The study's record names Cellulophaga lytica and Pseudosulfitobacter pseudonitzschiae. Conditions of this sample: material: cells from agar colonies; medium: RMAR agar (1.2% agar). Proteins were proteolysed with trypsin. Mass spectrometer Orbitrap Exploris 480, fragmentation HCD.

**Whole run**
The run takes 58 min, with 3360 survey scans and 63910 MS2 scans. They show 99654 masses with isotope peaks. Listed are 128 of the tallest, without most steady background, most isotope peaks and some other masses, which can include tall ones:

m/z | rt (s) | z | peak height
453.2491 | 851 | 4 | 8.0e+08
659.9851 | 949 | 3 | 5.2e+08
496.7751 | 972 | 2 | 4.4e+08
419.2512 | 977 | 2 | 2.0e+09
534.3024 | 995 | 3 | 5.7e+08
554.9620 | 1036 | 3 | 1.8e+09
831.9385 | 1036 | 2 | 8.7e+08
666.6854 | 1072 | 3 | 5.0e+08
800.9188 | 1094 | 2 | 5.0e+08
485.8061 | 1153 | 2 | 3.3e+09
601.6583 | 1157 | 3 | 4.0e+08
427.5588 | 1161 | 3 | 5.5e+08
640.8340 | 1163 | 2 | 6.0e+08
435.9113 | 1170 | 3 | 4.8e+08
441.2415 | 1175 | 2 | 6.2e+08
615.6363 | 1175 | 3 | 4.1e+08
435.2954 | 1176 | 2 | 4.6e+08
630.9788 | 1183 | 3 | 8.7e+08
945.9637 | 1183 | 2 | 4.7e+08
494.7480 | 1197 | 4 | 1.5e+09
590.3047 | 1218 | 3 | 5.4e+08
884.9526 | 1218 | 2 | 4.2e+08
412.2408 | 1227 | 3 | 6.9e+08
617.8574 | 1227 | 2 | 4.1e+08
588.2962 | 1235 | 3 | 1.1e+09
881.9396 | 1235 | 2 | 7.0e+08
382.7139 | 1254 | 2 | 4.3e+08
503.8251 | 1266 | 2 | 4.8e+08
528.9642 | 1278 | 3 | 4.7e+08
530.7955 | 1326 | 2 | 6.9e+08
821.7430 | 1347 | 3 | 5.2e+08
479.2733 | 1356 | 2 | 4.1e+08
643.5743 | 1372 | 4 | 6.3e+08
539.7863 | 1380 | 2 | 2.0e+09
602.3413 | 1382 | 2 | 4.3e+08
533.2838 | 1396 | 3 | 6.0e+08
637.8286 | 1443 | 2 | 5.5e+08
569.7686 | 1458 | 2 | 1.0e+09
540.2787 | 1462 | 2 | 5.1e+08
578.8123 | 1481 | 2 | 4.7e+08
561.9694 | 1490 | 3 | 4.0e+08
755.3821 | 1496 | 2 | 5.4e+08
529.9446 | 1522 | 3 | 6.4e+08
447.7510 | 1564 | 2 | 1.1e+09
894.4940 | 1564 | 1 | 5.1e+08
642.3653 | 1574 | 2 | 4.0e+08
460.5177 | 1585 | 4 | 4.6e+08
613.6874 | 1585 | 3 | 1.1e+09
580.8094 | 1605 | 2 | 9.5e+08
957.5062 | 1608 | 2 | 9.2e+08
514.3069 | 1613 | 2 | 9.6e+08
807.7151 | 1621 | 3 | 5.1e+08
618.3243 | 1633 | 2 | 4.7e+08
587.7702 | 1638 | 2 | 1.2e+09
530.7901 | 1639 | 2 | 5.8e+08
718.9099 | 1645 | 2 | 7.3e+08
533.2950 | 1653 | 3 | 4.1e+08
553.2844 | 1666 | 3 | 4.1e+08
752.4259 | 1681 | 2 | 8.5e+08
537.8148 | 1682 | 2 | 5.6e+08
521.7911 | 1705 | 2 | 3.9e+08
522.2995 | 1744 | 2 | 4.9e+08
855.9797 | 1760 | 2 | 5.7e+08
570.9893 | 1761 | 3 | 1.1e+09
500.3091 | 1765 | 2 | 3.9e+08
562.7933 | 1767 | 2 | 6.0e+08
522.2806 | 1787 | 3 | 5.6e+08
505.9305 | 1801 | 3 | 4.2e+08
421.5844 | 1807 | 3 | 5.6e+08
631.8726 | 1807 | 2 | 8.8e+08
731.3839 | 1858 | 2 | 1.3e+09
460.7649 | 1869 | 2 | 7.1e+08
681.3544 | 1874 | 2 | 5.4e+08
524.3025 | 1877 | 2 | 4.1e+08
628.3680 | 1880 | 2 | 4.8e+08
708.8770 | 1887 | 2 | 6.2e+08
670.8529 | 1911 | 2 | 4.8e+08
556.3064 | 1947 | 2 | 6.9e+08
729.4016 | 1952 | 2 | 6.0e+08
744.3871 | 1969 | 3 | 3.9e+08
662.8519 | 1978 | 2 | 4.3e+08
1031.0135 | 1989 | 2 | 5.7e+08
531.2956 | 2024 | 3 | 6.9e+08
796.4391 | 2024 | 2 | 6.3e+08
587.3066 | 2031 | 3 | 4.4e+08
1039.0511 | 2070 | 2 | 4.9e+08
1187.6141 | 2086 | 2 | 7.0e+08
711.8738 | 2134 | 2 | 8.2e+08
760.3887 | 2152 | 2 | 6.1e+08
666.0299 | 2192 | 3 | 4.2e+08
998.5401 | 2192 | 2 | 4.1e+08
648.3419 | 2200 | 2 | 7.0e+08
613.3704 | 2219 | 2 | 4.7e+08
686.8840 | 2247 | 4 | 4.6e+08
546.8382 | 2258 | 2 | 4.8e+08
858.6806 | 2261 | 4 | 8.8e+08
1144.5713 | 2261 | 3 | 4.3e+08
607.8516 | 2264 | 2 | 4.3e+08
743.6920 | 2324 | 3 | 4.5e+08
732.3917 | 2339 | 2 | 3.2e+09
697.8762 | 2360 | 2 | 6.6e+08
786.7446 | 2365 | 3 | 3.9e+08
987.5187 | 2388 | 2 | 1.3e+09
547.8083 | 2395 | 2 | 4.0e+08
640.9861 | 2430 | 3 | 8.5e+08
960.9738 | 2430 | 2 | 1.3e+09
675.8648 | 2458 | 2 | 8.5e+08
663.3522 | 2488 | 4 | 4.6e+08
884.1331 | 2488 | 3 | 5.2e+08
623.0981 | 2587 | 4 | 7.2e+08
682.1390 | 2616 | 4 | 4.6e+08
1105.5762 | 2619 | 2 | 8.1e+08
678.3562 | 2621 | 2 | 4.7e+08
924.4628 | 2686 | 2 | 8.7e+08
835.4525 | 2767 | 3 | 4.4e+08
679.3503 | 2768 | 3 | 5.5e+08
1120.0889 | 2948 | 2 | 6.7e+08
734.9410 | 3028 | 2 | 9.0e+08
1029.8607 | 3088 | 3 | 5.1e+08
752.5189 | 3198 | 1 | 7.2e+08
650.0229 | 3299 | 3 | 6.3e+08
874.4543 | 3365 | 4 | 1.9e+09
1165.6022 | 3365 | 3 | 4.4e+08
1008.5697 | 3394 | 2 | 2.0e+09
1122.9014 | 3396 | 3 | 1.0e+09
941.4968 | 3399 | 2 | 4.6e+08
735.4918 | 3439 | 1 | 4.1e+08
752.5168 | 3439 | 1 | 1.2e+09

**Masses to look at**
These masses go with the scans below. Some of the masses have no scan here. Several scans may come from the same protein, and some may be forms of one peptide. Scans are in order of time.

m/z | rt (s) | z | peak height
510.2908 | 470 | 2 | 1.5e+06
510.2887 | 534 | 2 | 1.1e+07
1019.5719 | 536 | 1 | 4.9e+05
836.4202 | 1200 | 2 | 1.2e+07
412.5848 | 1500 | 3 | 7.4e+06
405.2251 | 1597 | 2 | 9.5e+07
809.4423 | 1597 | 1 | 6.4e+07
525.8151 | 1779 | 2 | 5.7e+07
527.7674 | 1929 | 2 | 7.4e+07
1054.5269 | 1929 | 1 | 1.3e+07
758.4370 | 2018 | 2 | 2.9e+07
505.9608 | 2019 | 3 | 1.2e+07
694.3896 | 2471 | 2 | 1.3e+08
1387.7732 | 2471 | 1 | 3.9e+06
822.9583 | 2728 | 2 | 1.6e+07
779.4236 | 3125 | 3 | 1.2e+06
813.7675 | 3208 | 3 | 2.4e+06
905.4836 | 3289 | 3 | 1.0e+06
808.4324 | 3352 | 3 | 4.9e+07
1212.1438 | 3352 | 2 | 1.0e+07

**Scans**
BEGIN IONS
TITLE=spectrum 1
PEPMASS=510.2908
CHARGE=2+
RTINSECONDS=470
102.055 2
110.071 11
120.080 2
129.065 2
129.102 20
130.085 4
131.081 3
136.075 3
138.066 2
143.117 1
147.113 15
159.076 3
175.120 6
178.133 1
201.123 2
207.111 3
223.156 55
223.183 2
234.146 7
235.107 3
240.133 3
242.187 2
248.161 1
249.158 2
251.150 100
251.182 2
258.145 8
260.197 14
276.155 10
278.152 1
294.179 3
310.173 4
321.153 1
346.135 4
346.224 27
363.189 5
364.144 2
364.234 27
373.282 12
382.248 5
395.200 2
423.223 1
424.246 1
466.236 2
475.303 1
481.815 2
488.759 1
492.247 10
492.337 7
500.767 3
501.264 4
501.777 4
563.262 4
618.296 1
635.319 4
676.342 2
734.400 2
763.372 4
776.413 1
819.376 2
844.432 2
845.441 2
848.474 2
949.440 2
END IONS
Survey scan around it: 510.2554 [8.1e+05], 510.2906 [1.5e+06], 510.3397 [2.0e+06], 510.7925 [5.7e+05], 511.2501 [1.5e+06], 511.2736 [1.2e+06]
Assignments: {"175.120": "y1", "635.319": "y5", "734.400": "y6", "424.246": "y7(2+)", "845.441": "b8", "423.223": "b8(2+)", "618.296": "y5-17", "501.777": "p-17(2+)"}
Ranked matches:
1. TALVTGC[+71.0371]KR	85%
From: 2-deoxy-D-gluconate 3-dehydrogenase (Celly_0409, F0RIB8)

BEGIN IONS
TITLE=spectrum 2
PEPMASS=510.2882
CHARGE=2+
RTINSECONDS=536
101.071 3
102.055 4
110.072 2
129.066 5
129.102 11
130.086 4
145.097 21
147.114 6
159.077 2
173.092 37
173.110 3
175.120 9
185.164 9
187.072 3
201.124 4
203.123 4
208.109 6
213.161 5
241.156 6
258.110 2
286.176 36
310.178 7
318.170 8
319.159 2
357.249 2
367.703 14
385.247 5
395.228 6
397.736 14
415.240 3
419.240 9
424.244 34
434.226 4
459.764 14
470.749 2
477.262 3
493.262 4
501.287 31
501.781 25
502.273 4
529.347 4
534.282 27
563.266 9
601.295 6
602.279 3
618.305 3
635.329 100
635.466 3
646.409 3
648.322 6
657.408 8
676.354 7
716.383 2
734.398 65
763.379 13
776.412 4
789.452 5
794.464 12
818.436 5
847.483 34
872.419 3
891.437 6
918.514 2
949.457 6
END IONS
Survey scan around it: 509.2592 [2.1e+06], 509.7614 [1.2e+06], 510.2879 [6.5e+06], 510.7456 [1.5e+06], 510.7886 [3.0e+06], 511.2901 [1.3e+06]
Same precursor as scan 1. The peaks in common include that scan's y1, y5, y6 and y7(2+).
Assignments: {"175.120": "y1", "477.262": "y3", "534.282": "y4", "635.329": "y5", "318.170": "y5(2+)", "734.398": "y6", "367.703": "y6(2+)", "847.483": "y7", "424.244": "y7(2+)", "918.514": "y8", "459.764": "y8(2+)", "173.092": "b2", "286.176": "b3", "385.247": "b4", "618.305": "y5-17", "716.383": "y6-18", "415.240": "y7-18(2+)", "145.097": "a2", "357.249": "a4", "501.287": "p-18(2+)", "159.077": "int. TG", "185.164": "int. LV-28", "201.124": "int. VT", "213.161": "int. LV"}
Ranked matches:
1. TALVTGC[+71.0371]KR	90%
From: 2-deoxy-D-gluconate 3-dehydrogenase (Celly_0409, F0RIB8)
Likely co-fragmented peptide: AGESIESAEK (2+, m/z 510.75): b2 129.066, y1 147.114, b3 258.110, y4 434.226, y5 563.266, y6 676.354, y7 763.379

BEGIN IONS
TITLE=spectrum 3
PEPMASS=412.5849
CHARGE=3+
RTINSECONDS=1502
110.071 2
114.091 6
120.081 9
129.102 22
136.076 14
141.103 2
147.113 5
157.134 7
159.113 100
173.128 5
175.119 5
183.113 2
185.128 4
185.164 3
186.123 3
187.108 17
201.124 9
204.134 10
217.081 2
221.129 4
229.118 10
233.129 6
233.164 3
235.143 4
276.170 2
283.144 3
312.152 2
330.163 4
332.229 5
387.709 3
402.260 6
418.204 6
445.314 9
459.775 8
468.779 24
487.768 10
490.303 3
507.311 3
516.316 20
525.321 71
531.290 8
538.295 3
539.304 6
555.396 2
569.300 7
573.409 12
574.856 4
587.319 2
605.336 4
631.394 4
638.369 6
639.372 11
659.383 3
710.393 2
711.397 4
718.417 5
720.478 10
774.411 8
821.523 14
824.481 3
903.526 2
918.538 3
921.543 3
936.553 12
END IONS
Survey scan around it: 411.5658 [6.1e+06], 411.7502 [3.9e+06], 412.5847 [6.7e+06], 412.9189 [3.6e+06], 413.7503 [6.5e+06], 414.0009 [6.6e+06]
Assignments: {"147.113": "y1", "204.134": "y2", "332.229": "y3", "445.314": "y4", "573.409": "y5", "720.478": "y6", "821.523": "y7", "936.553": "y8", "468.779": "y8(2+)", "525.321": "y9(2+)", "574.856": "y10(2+)", "187.108": "b2", "129.102": "y1-18", "186.123": "y2-18", "402.260": "y7-18(2+)", "918.538": "y8-18", "459.775": "y8-18(2+)", "516.316": "y9-18(2+)", "774.411": "b7-17", "387.709": "b7-17(2+)", "159.113": "a2", "201.124": "int. LD-28", "217.081": "int. DT", "229.118": "int. LD", "276.170": "int. FK", "490.303": "int. TFKL", "120.081": "imm F"}
Ranked matches:
1. SVLDTFKLKGK	99%
From: 2-deoxy-D-gluconate 3-dehydrogenase (Celly_0409, F0RIB8)

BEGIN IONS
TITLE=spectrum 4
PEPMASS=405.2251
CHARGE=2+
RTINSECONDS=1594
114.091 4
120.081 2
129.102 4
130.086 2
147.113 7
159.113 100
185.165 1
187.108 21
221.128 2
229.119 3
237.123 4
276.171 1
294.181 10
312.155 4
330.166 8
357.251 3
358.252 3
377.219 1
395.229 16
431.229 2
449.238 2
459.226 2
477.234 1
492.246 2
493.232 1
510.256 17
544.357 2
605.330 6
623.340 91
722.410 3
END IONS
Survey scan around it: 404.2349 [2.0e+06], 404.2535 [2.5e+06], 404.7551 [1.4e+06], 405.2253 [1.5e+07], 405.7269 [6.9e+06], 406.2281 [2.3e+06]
Compared with scan 3, the neutral mass is about 426.30 Da lighter. Recurring here: scan 3's b2 and y1. Moved by the same mass: scan 3's y6 to 294.181 (y2 here), y7 to 395.229 (y3 here), y8 to 510.256 (y4 here).
Assignments: {"147.113": "y1", "294.181": "y2", "395.229": "y3", "510.256": "y4", "623.340": "y5", "722.410": "y6", "187.108": "b2", "129.102": "y1-18", "130.086": "y1-17", "276.171": "y2-18", "377.219": "y3-18", "492.246": "y4-18", "493.232": "y4-17", "605.330": "y5-18", "159.113": "a2", "229.119": "int. LD", "312.155": "int. LDT-18", "330.166": "int. LDT", "477.234": "int. LDTF", "120.081": "imm F"}
Ranked matches:
1. SVLDTFK	99%
From: 2-deoxy-D-gluconate 3-dehydrogenase (Celly_0409, F0RIB8)

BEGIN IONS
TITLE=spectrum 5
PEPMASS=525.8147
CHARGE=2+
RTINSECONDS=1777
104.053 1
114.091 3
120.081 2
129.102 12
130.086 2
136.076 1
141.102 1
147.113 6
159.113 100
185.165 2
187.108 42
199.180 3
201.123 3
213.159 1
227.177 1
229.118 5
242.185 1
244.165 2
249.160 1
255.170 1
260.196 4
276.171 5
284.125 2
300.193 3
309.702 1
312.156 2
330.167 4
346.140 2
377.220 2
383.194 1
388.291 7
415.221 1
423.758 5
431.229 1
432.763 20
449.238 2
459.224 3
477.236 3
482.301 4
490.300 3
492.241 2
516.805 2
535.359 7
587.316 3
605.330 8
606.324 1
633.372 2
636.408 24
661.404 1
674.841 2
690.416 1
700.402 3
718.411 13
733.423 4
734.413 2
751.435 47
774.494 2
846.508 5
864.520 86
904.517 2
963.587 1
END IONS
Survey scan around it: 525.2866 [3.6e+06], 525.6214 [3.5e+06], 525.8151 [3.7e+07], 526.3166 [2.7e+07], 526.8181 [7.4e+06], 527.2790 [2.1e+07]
Relative to scan 3, this peptide measures about 185.12 Da lighter. The peaks in common include scan 3's b2 and y1. Moved by the same mass: that scan's y4 to 260.196 (y2 here), y5 to 388.291 (y3 here), y6 to 535.359 (y4 here), y7 to 636.408 (y5 here), y8 to 751.435 (y6 here).
Assignments: {"147.113": "y1", "260.196": "y2", "388.291": "y3", "535.359": "y4", "636.408": "y5", "751.435": "y6", "864.520": "y7", "432.763": "y7(2+)", "963.587": "y8", "482.301": "y8(2+)", "187.108": "b2", "300.193": "b3", "415.221": "b4", "904.517": "b8", "129.102": "y1-18", "130.086": "y1-17", "242.185": "y2-18", "309.702": "y5-18(2+)", "733.423": "y6-18", "734.413": "y6-17", "846.508": "y7-18", "423.758": "y7-18(2+)", "159.113": "a2", "516.805": "p-18(2+)", "185.165": "int. VL-28", "201.123": "int. LD-28", "213.159": "int. VL", "229.118": "int. LD", "276.171": "int. FK", "312.156": "int. LDT-18", "330.167": "int. LDT", "377.220": "int. TFK", "477.236": "int. LDTF", "490.300": "int. TFKL", "120.081": "imm F"}
Ranked matches:
1. SVLDTFKLK	99%
From: 2-deoxy-D-gluconate 3-dehydrogenase (Celly_0409, F0RIB8)

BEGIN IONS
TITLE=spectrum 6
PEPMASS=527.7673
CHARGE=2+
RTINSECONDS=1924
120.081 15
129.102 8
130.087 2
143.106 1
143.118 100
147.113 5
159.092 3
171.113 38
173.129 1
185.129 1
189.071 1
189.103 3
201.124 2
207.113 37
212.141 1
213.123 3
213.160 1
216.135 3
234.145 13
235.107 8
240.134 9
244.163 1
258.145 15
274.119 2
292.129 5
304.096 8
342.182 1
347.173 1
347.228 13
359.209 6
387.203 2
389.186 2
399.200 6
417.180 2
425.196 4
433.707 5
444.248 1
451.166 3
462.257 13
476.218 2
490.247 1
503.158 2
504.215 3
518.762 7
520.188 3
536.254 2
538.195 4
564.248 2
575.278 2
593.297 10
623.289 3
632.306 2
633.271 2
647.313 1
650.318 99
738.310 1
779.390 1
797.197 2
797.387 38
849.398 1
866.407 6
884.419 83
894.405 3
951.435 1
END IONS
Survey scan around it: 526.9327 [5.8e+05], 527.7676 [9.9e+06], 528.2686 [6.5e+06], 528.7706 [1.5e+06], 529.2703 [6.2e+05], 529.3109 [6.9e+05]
Assignments: {"147.113": "y1", "234.145": "y2", "347.228": "y3", "462.257": "y4", "593.297": "y5", "650.318": "y6", "797.387": "y7", "399.200": "y7(2+)", "884.419": "y8", "171.113": "b2", "258.145": "b3", "129.102": "y1-18", "130.087": "y1-17", "216.135": "y2-18", "444.248": "y4-18", "632.306": "y6-18", "866.407": "y8-18", "433.707": "y8-18(2+)", "490.247": "y9-18(2+)", "240.134": "b3-18", "387.203": "b4-18", "143.118": "a2", "518.762": "p-18(2+)", "173.129": "int. LS-28", "189.071": "int. GM", "201.124": "int. LS", "207.113": "int. SF-28", "235.107": "int. SF", "274.119": "int. SFG-18", "292.129": "int. SFG", "304.096": "int. GMD", "417.180": "int. GMDL", "451.166": "int. FGMD", "120.081": "imm F"}
Ranked matches:
1. GLSFGMDLSK	99%
From: DNA-directed RNA polymerase subunit alpha (rpoA, F0RF18)

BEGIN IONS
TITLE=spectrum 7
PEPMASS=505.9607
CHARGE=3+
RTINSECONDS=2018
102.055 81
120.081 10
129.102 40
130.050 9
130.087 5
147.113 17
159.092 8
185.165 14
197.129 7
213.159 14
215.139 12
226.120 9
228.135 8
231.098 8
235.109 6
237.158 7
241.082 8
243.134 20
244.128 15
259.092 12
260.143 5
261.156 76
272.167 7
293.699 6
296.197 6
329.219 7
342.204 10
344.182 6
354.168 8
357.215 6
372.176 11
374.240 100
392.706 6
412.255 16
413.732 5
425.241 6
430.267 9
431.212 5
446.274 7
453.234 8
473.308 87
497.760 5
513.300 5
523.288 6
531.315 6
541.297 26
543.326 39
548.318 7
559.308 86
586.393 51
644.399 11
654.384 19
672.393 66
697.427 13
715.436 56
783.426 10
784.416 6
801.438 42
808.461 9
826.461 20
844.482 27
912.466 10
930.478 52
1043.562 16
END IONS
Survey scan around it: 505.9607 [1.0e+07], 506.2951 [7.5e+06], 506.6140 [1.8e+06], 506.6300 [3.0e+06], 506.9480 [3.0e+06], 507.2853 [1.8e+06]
Assignments: {"147.113": "y1", "261.156": "y2", "374.240": "y3", "473.308": "y4", "237.158": "y4(2+)", "586.393": "y5", "293.699": "y5(2+)", "715.436": "y6", "844.482": "y7", "329.219": "b3", "430.267": "b4", "559.308": "b5", "672.393": "b6", "801.438": "b7", "930.478": "b8", "1043.562": "b9", "129.102": "y1-18", "130.087": "y1-17", "244.128": "y2-17", "357.215": "y3-17", "697.427": "y6-18", "826.461": "y7-18", "412.255": "b4-18", "541.297": "b5-18", "654.384": "b6-18", "783.426": "b7-18", "784.416": "b7-17", "392.706": "b7-17(2+)", "912.466": "b8-18", "531.315": "a5", "644.399": "a6", "185.165": "int. LV-28", "197.129": "int. LT-18", "213.159": "int. LV", "215.139": "int. LT", "228.135": "int. IN", "231.098": "int. TE", "241.082": "int. EE-18", "243.134": "int. EL", "259.092": "int. EE", "342.204": "int. ELV", "344.182": "int. LTE", "354.168": "int. ELE-18", "372.176": "int. ELE", "431.212": "int. SLTE", "102.055": "imm E"}
Ranked matches:
1. KSLTELEELVINK	99%
From: DNA-directed RNA polymerase subunit alpha (rpoA, F0RF18)

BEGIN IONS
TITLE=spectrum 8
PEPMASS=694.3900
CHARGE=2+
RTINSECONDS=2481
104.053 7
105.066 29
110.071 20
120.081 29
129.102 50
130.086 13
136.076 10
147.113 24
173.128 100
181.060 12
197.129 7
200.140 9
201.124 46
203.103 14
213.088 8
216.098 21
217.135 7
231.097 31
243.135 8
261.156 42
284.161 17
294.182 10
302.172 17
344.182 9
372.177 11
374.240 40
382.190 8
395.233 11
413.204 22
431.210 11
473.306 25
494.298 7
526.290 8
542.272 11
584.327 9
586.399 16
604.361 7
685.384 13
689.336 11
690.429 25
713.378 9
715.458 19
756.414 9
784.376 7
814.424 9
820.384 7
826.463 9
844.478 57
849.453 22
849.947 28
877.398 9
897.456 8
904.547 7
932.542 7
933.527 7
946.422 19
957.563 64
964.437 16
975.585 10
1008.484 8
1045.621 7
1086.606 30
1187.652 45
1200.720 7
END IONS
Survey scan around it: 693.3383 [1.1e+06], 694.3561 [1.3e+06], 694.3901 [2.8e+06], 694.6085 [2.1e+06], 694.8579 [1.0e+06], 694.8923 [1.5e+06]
Against scan 7, this peptide measures about 128.09 Da lighter. Shared peaks include that scan's y1, y2, y3, y4, y5 and y7. Shifted by that mass: that scan's b3 to 201.124 (b2 here), b4 to 302.172 (b3 here), b5 to 431.210 (b4 here).
Assignments: {"147.113": "y1", "261.156": "y2", "374.240": "y3", "473.306": "y4", "586.399": "y5", "844.478": "y7", "957.563": "y8", "1086.606": "y9", "1187.652": "y10", "201.124": "b2", "302.172": "b3", "431.210": "b4", "129.102": "y1-18", "130.086": "y1-17", "826.463": "y7-18", "284.161": "b3-18", "413.204": "b4-18", "526.290": "b5-18", "784.376": "b7-18", "897.456": "b8-18", "173.128": "a2", "685.384": "p-18(2+)", "203.103": "int. TE-28", "213.088": "int. TE-18", "231.097": "int. TE", "243.135": "int. EL", "344.182": "int. LTE", "372.177": "int. ELE"}
Ranked matches:
1. SLTELEELVINK	99%
From: DNA-directed RNA polymerase subunit alpha (rpoA, F0RF18)

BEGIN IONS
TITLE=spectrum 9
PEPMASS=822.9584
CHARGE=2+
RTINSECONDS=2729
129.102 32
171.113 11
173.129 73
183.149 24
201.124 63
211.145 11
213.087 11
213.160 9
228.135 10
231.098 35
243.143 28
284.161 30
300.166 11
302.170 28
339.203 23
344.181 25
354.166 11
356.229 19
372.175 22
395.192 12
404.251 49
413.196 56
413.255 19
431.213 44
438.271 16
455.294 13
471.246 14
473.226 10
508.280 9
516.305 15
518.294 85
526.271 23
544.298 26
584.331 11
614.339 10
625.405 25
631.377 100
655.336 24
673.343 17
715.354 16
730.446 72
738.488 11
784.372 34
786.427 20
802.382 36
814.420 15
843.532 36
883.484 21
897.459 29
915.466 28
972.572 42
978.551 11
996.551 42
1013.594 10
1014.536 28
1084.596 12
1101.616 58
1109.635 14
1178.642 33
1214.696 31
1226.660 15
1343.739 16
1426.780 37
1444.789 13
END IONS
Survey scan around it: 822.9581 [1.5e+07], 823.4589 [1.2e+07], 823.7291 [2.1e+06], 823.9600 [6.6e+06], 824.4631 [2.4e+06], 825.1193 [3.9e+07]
Compared with scan 8, this peptide measures about 257.14 Da heavier. Recurring here: scan 8's b2, b3 and b4. Shifted by that mass: that scan's y1 to 404.251 (y4 here), y2 to 518.294 (y5 here), y3 to 631.377 (y6 here), y4 to 730.446 (y7 here), y5 to 843.532 (y8 here).
Assignments: {"404.251": "y4", "518.294": "y5", "631.377": "y6", "730.446": "y7", "843.532": "y8", "972.572": "y9", "1101.616": "y10", "1214.696": "y11", "1343.739": "y12", "1444.789": "y13", "201.124": "b2", "302.170": "b3", "431.213": "b4", "544.298": "b5", "673.343": "b6", "802.382": "b7", "915.466": "b8", "1014.536": "b9", "1426.780": "b13", "1084.596": "y10-17", "284.161": "b3-18", "655.336": "b6-18", "784.372": "b7-18", "897.459": "b8-18", "173.129": "a2", "516.305": "a5", "171.113": "int. GL", "213.087": "int. TE-18", "213.160": "int. LV", "228.135": "int. IN", "231.098": "int. TE", "243.143": "int. NK", "300.166": "int. NKG", "344.181": "int. LTE", "354.166": "int. ELE-18", "356.229": "int. INK", "372.175": "int. ELE", "471.246": "int. EELV", "473.226": "int. TELE"}
Ranked matches:
1. SLTELEELVINKGLS	99%
From: DNA-directed RNA polymerase subunit alpha (rpoA, F0RF18)

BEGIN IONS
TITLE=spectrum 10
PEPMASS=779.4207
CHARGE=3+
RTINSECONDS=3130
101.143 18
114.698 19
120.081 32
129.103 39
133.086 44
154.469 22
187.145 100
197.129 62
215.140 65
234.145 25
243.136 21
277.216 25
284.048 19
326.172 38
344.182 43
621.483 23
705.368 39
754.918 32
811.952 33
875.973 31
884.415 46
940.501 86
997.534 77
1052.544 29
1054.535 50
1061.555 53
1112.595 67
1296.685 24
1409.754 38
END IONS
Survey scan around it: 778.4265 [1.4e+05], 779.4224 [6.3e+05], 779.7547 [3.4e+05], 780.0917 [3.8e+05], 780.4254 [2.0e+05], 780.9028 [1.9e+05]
Assignments: {"234.145": "y2", "884.415": "y8", "1054.535": "y10", "1296.685": "y12", "1409.754": "y13", "705.368": "y13(2+)", "754.918": "y14(2+)", "875.973": "y16(2+)", "940.501": "y17(2+)", "1061.555": "y19(2+)", "215.140": "b2", "344.182": "b3", "129.103": "y1-18", "1052.544": "y19-18(2+)", "197.129": "b2-18", "326.172": "b3-18", "187.145": "a2", "243.136": "int. EL", "120.081": "imm F"}
Ranked matches:
1. LTELEELVINKGLSFGMDLSK	99%
From: DNA-directed RNA polymerase subunit alpha (rpoA, F0RF18)

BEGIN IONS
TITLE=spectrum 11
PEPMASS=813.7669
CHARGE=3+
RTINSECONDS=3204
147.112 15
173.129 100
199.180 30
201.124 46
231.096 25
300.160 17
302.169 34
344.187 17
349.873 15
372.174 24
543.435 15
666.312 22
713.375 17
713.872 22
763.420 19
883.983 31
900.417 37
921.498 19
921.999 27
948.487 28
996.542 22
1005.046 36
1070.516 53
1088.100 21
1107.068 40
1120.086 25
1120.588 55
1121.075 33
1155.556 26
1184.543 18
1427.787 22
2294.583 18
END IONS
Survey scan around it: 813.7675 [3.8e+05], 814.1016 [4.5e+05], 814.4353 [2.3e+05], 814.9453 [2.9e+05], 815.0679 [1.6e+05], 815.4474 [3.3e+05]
Relative to scan 8, this peptide measures about 1051.51 Da heavier. Shared peaks include that scan's b2, b3 and y1.
Assignments: {"147.112": "y1", "666.312": "y6", "900.417": "y8", "1070.516": "y10", "713.375": "y13(2+)", "883.983": "y16(2+)", "948.487": "y17(2+)", "1005.046": "y18(2+)", "1120.086": "y20(2+)", "201.124": "b2", "302.169": "b3", "996.542": "b9-18", "173.129": "a2", "231.096": "int. TE", "372.174": "int. ELE", "713.872": "y13(2+) M+1", "1120.588": "y20(2+) M+1"}
Ranked matches:
1. SLTELEELVINKGLSFGM[Oxidation]DLSK	90%
From: DNA-directed RNA polymerase subunit alpha (rpoA, F0RF18)

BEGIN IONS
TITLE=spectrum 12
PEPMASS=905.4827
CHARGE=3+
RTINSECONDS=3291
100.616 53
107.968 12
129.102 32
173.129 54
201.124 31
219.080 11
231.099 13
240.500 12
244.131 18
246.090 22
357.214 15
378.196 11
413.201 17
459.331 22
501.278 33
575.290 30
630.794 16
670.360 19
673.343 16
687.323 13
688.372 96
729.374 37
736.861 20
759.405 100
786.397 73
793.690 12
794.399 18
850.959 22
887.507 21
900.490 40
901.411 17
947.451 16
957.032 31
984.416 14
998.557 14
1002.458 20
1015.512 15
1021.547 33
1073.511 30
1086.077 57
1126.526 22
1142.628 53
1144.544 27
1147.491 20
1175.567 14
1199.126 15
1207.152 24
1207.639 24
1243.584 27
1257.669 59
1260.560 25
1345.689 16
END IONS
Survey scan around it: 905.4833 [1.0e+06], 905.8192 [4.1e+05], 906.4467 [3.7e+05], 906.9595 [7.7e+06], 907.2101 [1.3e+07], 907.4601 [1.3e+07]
Relative to scan 11, the neutral mass is about 275.15 Da heavier. The peaks in common include scan 11's b2. Moved by the same mass, divided by the ion's charge: scan 11's y8 to 1175.567 (y10 here), y10 to 1345.689 (y12 here), y13(2+) to 850.959 (y15(2+) here), y16(2+) to 1021.547 (y18(2+) here), y17(2+) to 1086.077 (y19(2+) here).
Assignments: {"1175.567": "y10", "1345.689": "y12", "850.959": "y15(2+)", "900.490": "y16(2+)", "957.032": "y17(2+)", "1021.547": "y18(2+)", "1086.077": "y19(2+)", "1142.628": "y20(2+)", "1207.152": "y21(2+)", "1257.669": "y22(2+)", "201.124": "b2", "673.343": "b6", "129.102": "y1-18", "413.201": "b4-18", "173.129": "a2"}
Ranked matches:
1. SLTELEELVINKGLSFGMDLSKYK	90%
From: DNA-directed RNA polymerase subunit alpha (rpoA, F0RF18)
Likely co-fragmented peptide: NMVTGAAQMDGAILVVAATDGPMPQTR (3+, m/z 905.78): b2 246.090, y4 501.278, y6 729.374, y7 786.397, y10 1073.511, y11 1144.544, b12 1147.491

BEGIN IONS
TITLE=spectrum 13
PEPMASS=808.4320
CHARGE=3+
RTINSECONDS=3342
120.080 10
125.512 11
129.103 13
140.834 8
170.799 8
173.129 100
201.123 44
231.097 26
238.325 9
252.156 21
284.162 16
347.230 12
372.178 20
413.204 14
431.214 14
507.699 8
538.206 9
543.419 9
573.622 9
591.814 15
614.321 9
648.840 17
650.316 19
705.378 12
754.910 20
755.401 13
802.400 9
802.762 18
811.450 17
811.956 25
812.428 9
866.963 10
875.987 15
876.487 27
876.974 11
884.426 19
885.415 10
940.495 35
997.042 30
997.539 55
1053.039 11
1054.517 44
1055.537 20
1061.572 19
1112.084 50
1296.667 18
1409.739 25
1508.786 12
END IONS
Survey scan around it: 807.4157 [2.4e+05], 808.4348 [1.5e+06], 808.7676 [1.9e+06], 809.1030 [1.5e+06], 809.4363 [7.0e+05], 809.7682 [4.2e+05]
Compared with scan 11, this peptide measures about 16.00 Da lighter. The peaks in common include scan 11's b2. Moved by the same mass, divided by the ion's charge: that scan's y6 to 650.316, y8 to 884.426, y10 to 1054.517, y13(2+) to 705.378, y16(2+) to 875.987.
Assignments: {"347.230": "y3", "650.316": "y6", "884.426": "y8", "1054.517": "y10", "591.814": "y11(2+)", "1296.667": "y12", "648.840": "y12(2+)", "1409.739": "y13", "705.378": "y13(2+)", "1508.786": "y14", "754.910": "y14(2+)", "811.450": "y15(2+)", "875.987": "y16(2+)", "940.495": "y17(2+)", "997.042": "y18(2+)", "1061.572": "y19(2+)", "1112.084": "y20(2+)", "201.123": "b2", "431.214": "b4", "129.103": "y1-18", "866.963": "y16-18(2+)", "1053.039": "y19-17(2+)", "284.162": "b3-18", "413.204": "b4-18", "173.129": "a2", "802.762": "p-17(3+)", "231.097": "int. TE", "372.178": "int. ELE", "120.080": "imm F", "811.956": "y15(2+) M+1", "876.487": "y16(2+) M+1", "997.539": "y18(2+) M+1"}
Ranked matches:
1. SLTELEELVINKGLSFGMDLSK	99%
From: DNA-directed RNA polymerase subunit alpha (rpoA, F0RF18)

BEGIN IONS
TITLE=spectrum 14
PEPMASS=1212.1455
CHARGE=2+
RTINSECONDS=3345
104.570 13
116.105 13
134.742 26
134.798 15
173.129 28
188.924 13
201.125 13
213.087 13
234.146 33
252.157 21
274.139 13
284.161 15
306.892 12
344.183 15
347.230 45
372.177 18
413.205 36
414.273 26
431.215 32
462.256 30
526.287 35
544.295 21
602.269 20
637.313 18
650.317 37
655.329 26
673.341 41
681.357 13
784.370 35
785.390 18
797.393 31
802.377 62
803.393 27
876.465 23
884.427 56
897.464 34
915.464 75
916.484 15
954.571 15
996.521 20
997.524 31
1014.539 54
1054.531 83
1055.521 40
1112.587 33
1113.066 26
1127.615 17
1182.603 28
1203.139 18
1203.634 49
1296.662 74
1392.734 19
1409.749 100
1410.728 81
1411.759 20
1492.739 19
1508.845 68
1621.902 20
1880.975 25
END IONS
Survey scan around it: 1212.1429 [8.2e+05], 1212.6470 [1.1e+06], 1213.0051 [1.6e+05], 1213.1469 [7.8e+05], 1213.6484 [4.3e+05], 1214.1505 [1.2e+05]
The same neutral mass as scan 13, in a different charge state and at about the same time. The peaks in common include that scan's b2, b4, y3, y6, y8, y10, y12 and y13.
Assignments: {"234.146": "y2", "347.230": "y3", "462.256": "y4", "650.317": "y6", "797.393": "y7", "884.427": "y8", "1054.531": "y10", "1182.603": "y11", "1296.662": "y12", "1409.749": "y13", "1621.902": "y15", "201.125": "b2", "431.215": "b4", "544.295": "b5", "673.341": "b6", "802.377": "b7", "915.464": "b8", "1014.539": "b9", "1127.615": "b10", "1392.734": "y13-17", "284.161": "b3-18", "413.205": "b4-18", "526.287": "b5-18", "655.329": "b6-18", "784.370": "b7-18", "897.464": "b8-18", "996.521": "b9-18", "173.129": "a2", "1203.139": "p-18(2+)", "1203.634": "p-17(2+)", "344.183": "int. LTE", "372.177": "int. ELE"}
Ranked matches:
1. SLTELEELVINKGLSFGMDLSK	99%
From: DNA-directed RNA polymerase subunit alpha (rpoA, F0RF18)

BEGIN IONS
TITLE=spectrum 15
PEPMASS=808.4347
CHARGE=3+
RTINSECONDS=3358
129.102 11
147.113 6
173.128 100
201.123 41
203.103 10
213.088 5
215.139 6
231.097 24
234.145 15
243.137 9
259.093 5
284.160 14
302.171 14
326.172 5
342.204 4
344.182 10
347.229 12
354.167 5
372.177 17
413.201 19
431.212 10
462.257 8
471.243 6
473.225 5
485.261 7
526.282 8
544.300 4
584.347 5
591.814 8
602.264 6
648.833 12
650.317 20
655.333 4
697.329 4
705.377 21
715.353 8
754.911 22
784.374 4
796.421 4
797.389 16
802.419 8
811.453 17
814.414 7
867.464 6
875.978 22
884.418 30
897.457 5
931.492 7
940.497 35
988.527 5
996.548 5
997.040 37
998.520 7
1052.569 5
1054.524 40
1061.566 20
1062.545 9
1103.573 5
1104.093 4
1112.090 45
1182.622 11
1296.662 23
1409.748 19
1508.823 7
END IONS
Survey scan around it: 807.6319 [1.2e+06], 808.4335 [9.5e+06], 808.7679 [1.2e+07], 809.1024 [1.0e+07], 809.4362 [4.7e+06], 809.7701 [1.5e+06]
Same neutral mass as scan 14, at another charge and at about the same time. The peaks in common include scan 14's y4, y6, y7, y8, y10, y11, y12 and y13.
Assignments: {"147.113": "y1", "234.145": "y2", "347.229": "y3", "462.257": "y4", "650.317": "y6", "797.389": "y7", "884.418": "y8", "1054.524": "y10", "1182.622": "y11", "591.814": "y11(2+)", "1296.662": "y12", "648.833": "y12(2+)", "1409.748": "y13", "705.377": "y13(2+)", "1508.823": "y14", "754.911": "y14(2+)", "811.453": "y15(2+)", "875.978": "y16(2+)", "940.497": "y17(2+)", "997.040": "y18(2+)", "1061.566": "y19(2+)", "1112.090": "y20(2+)", "201.123": "b2", "302.171": "b3", "431.212": "b4", "544.300": "b5", "129.102": "y1-18", "867.464": "y16-17(2+)", "931.492": "y17-18(2+)", "988.527": "y18-17(2+)", "1103.573": "y20-17(2+)", "284.160": "b3-18", "413.201": "b4-18", "526.282": "b5-18", "655.333": "b6-18", "784.374": "b7-18", "897.457": "b8-18", "173.128": "a2", "802.419": "p-18(3+)", "203.103": "int. TE-28", "213.088": "int. TE-18", "215.139": "int. LT", "231.097": "int. TE", "259.093": "int. EE", "326.172": "int. LTE-18", "342.204": "int. ELV", "344.182": "int. LTE", "354.167": "int. ELE-18", "372.177": "int. ELE", "471.243": "int. EELV", "473.225": "int. TELE", "485.261": "int. LEEL"}
Ranked matches:
1. SLTELEELVINKGLSFGMDLSK	99%
From: DNA-directed RNA polymerase subunit alpha (rpoA, F0RF18)

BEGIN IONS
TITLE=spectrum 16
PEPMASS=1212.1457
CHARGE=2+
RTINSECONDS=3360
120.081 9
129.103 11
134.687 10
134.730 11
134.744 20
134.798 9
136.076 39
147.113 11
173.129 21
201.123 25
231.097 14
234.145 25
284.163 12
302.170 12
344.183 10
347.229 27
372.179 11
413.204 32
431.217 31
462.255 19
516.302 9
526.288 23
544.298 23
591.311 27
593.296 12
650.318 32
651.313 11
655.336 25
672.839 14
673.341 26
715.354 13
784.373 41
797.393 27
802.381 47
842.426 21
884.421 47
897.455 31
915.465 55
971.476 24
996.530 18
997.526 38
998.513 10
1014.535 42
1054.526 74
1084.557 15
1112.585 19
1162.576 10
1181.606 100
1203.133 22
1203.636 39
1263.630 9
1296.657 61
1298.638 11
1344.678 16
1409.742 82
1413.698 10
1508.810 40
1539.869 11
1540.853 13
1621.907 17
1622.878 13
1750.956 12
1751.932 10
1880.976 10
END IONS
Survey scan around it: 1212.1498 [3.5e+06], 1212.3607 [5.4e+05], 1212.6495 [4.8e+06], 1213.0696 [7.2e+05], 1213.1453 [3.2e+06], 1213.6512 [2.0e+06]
The same precursor as scan 14 and at about the same time. The peaks in common include scan 14's y4, y6, y7, y8, y10, y12, y13 and y15.
Assignments: {"147.113": "y1", "234.145": "y2", "347.229": "y3", "462.255": "y4", "593.296": "y5", "650.318": "y6", "797.393": "y7", "884.421": "y8", "1054.526": "y10", "1296.657": "y12", "1409.742": "y13", "1508.810": "y14", "1621.907": "y15", "1750.956": "y16", "201.123": "b2", "302.170": "b3", "431.217": "b4", "544.298": "b5", "673.341": "b6", "802.381": "b7", "915.465": "b8", "1014.535": "b9", "1539.869": "b14", "129.103": "y1-18", "284.163": "b3-18", "413.204": "b4-18", "526.288": "b5-18", "655.336": "b6-18", "784.373": "b7-18", "897.455": "b8-18", "996.530": "b9-18", "173.129": "a2", "516.302": "a5", "1203.133": "p-18(2+)", "1203.636": "p-17(2+)", "231.097": "int. TE", "344.183": "int. LTE", "372.179": "int. ELE", "120.081": "imm F"}
Ranked matches:
1. SLTELEELVINKGLSFGMDLSK	99%
From: DNA-directed RNA polymerase subunit alpha (rpoA, F0RF18)

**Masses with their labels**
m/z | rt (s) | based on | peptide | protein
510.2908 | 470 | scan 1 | TALVTGC[+71.0371]KR | 2-deoxy-D-gluconate 3-dehydrogenase (F0RIB8)
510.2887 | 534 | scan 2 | TALVTGC[+71.0371]KR | 2-deoxy-D-gluconate 3-dehydrogenase (F0RIB8)
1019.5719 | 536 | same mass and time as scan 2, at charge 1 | TALVTGC[+71.0371]KR | 2-deoxy-D-gluconate 3-dehydrogenase (F0RIB8)
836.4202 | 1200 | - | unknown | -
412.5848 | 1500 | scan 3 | SVLDTFKLKGK | 2-deoxy-D-gluconate 3-dehydrogenase (F0RIB8)
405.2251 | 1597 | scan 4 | SVLDTFK | 2-deoxy-D-gluconate 3-dehydrogenase (F0RIB8)
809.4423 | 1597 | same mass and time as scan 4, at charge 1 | SVLDTFK | 2-deoxy-D-gluconate 3-dehydrogenase (F0RIB8)
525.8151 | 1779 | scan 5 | SVLDTFKLK | 2-deoxy-D-gluconate 3-dehydrogenase (F0RIB8)
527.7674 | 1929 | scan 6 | GLSFGMDLSK | rpoA
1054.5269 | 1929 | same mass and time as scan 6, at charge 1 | GLSFGMDLSK | rpoA
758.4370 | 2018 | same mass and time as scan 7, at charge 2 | KSLTELEELVINK | rpoA
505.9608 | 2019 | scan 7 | KSLTELEELVINK | rpoA
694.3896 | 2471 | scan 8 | SLTELEELVINK | rpoA
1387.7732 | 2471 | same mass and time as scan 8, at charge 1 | SLTELEELVINK | rpoA
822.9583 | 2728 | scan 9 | SLTELEELVINKGLS | rpoA
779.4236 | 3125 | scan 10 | LTELEELVINKGLSFGMDLSK | rpoA
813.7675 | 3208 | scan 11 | SLTELEELVINKGLSFGM[Oxidation]DLSK | rpoA
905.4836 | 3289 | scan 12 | SLTELEELVINKGLSFGMDLSKYK | rpoA
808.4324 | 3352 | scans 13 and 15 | SLTELEELVINKGLSFGMDLSK | rpoA
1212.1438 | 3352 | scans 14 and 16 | SLTELEELVINKGLSFGMDLSK | rpoA

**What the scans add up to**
- Scans 1, 2, 3, 4 and 5: 4 peptides of 2-deoxy-D-gluconate 3-dehydrogenase (Celly_0409, F0RIB8). These scans cover residues 2-21 of its 256 residues.
- Scans 6, 7, 8, 9, 10, 11, 12, 13, 14, 15 and 16: 7 peptides of DNA-directed RNA polymerase subunit alpha (rpoA, F0RF18). These scans cover residues 302-326 of its 330 residues.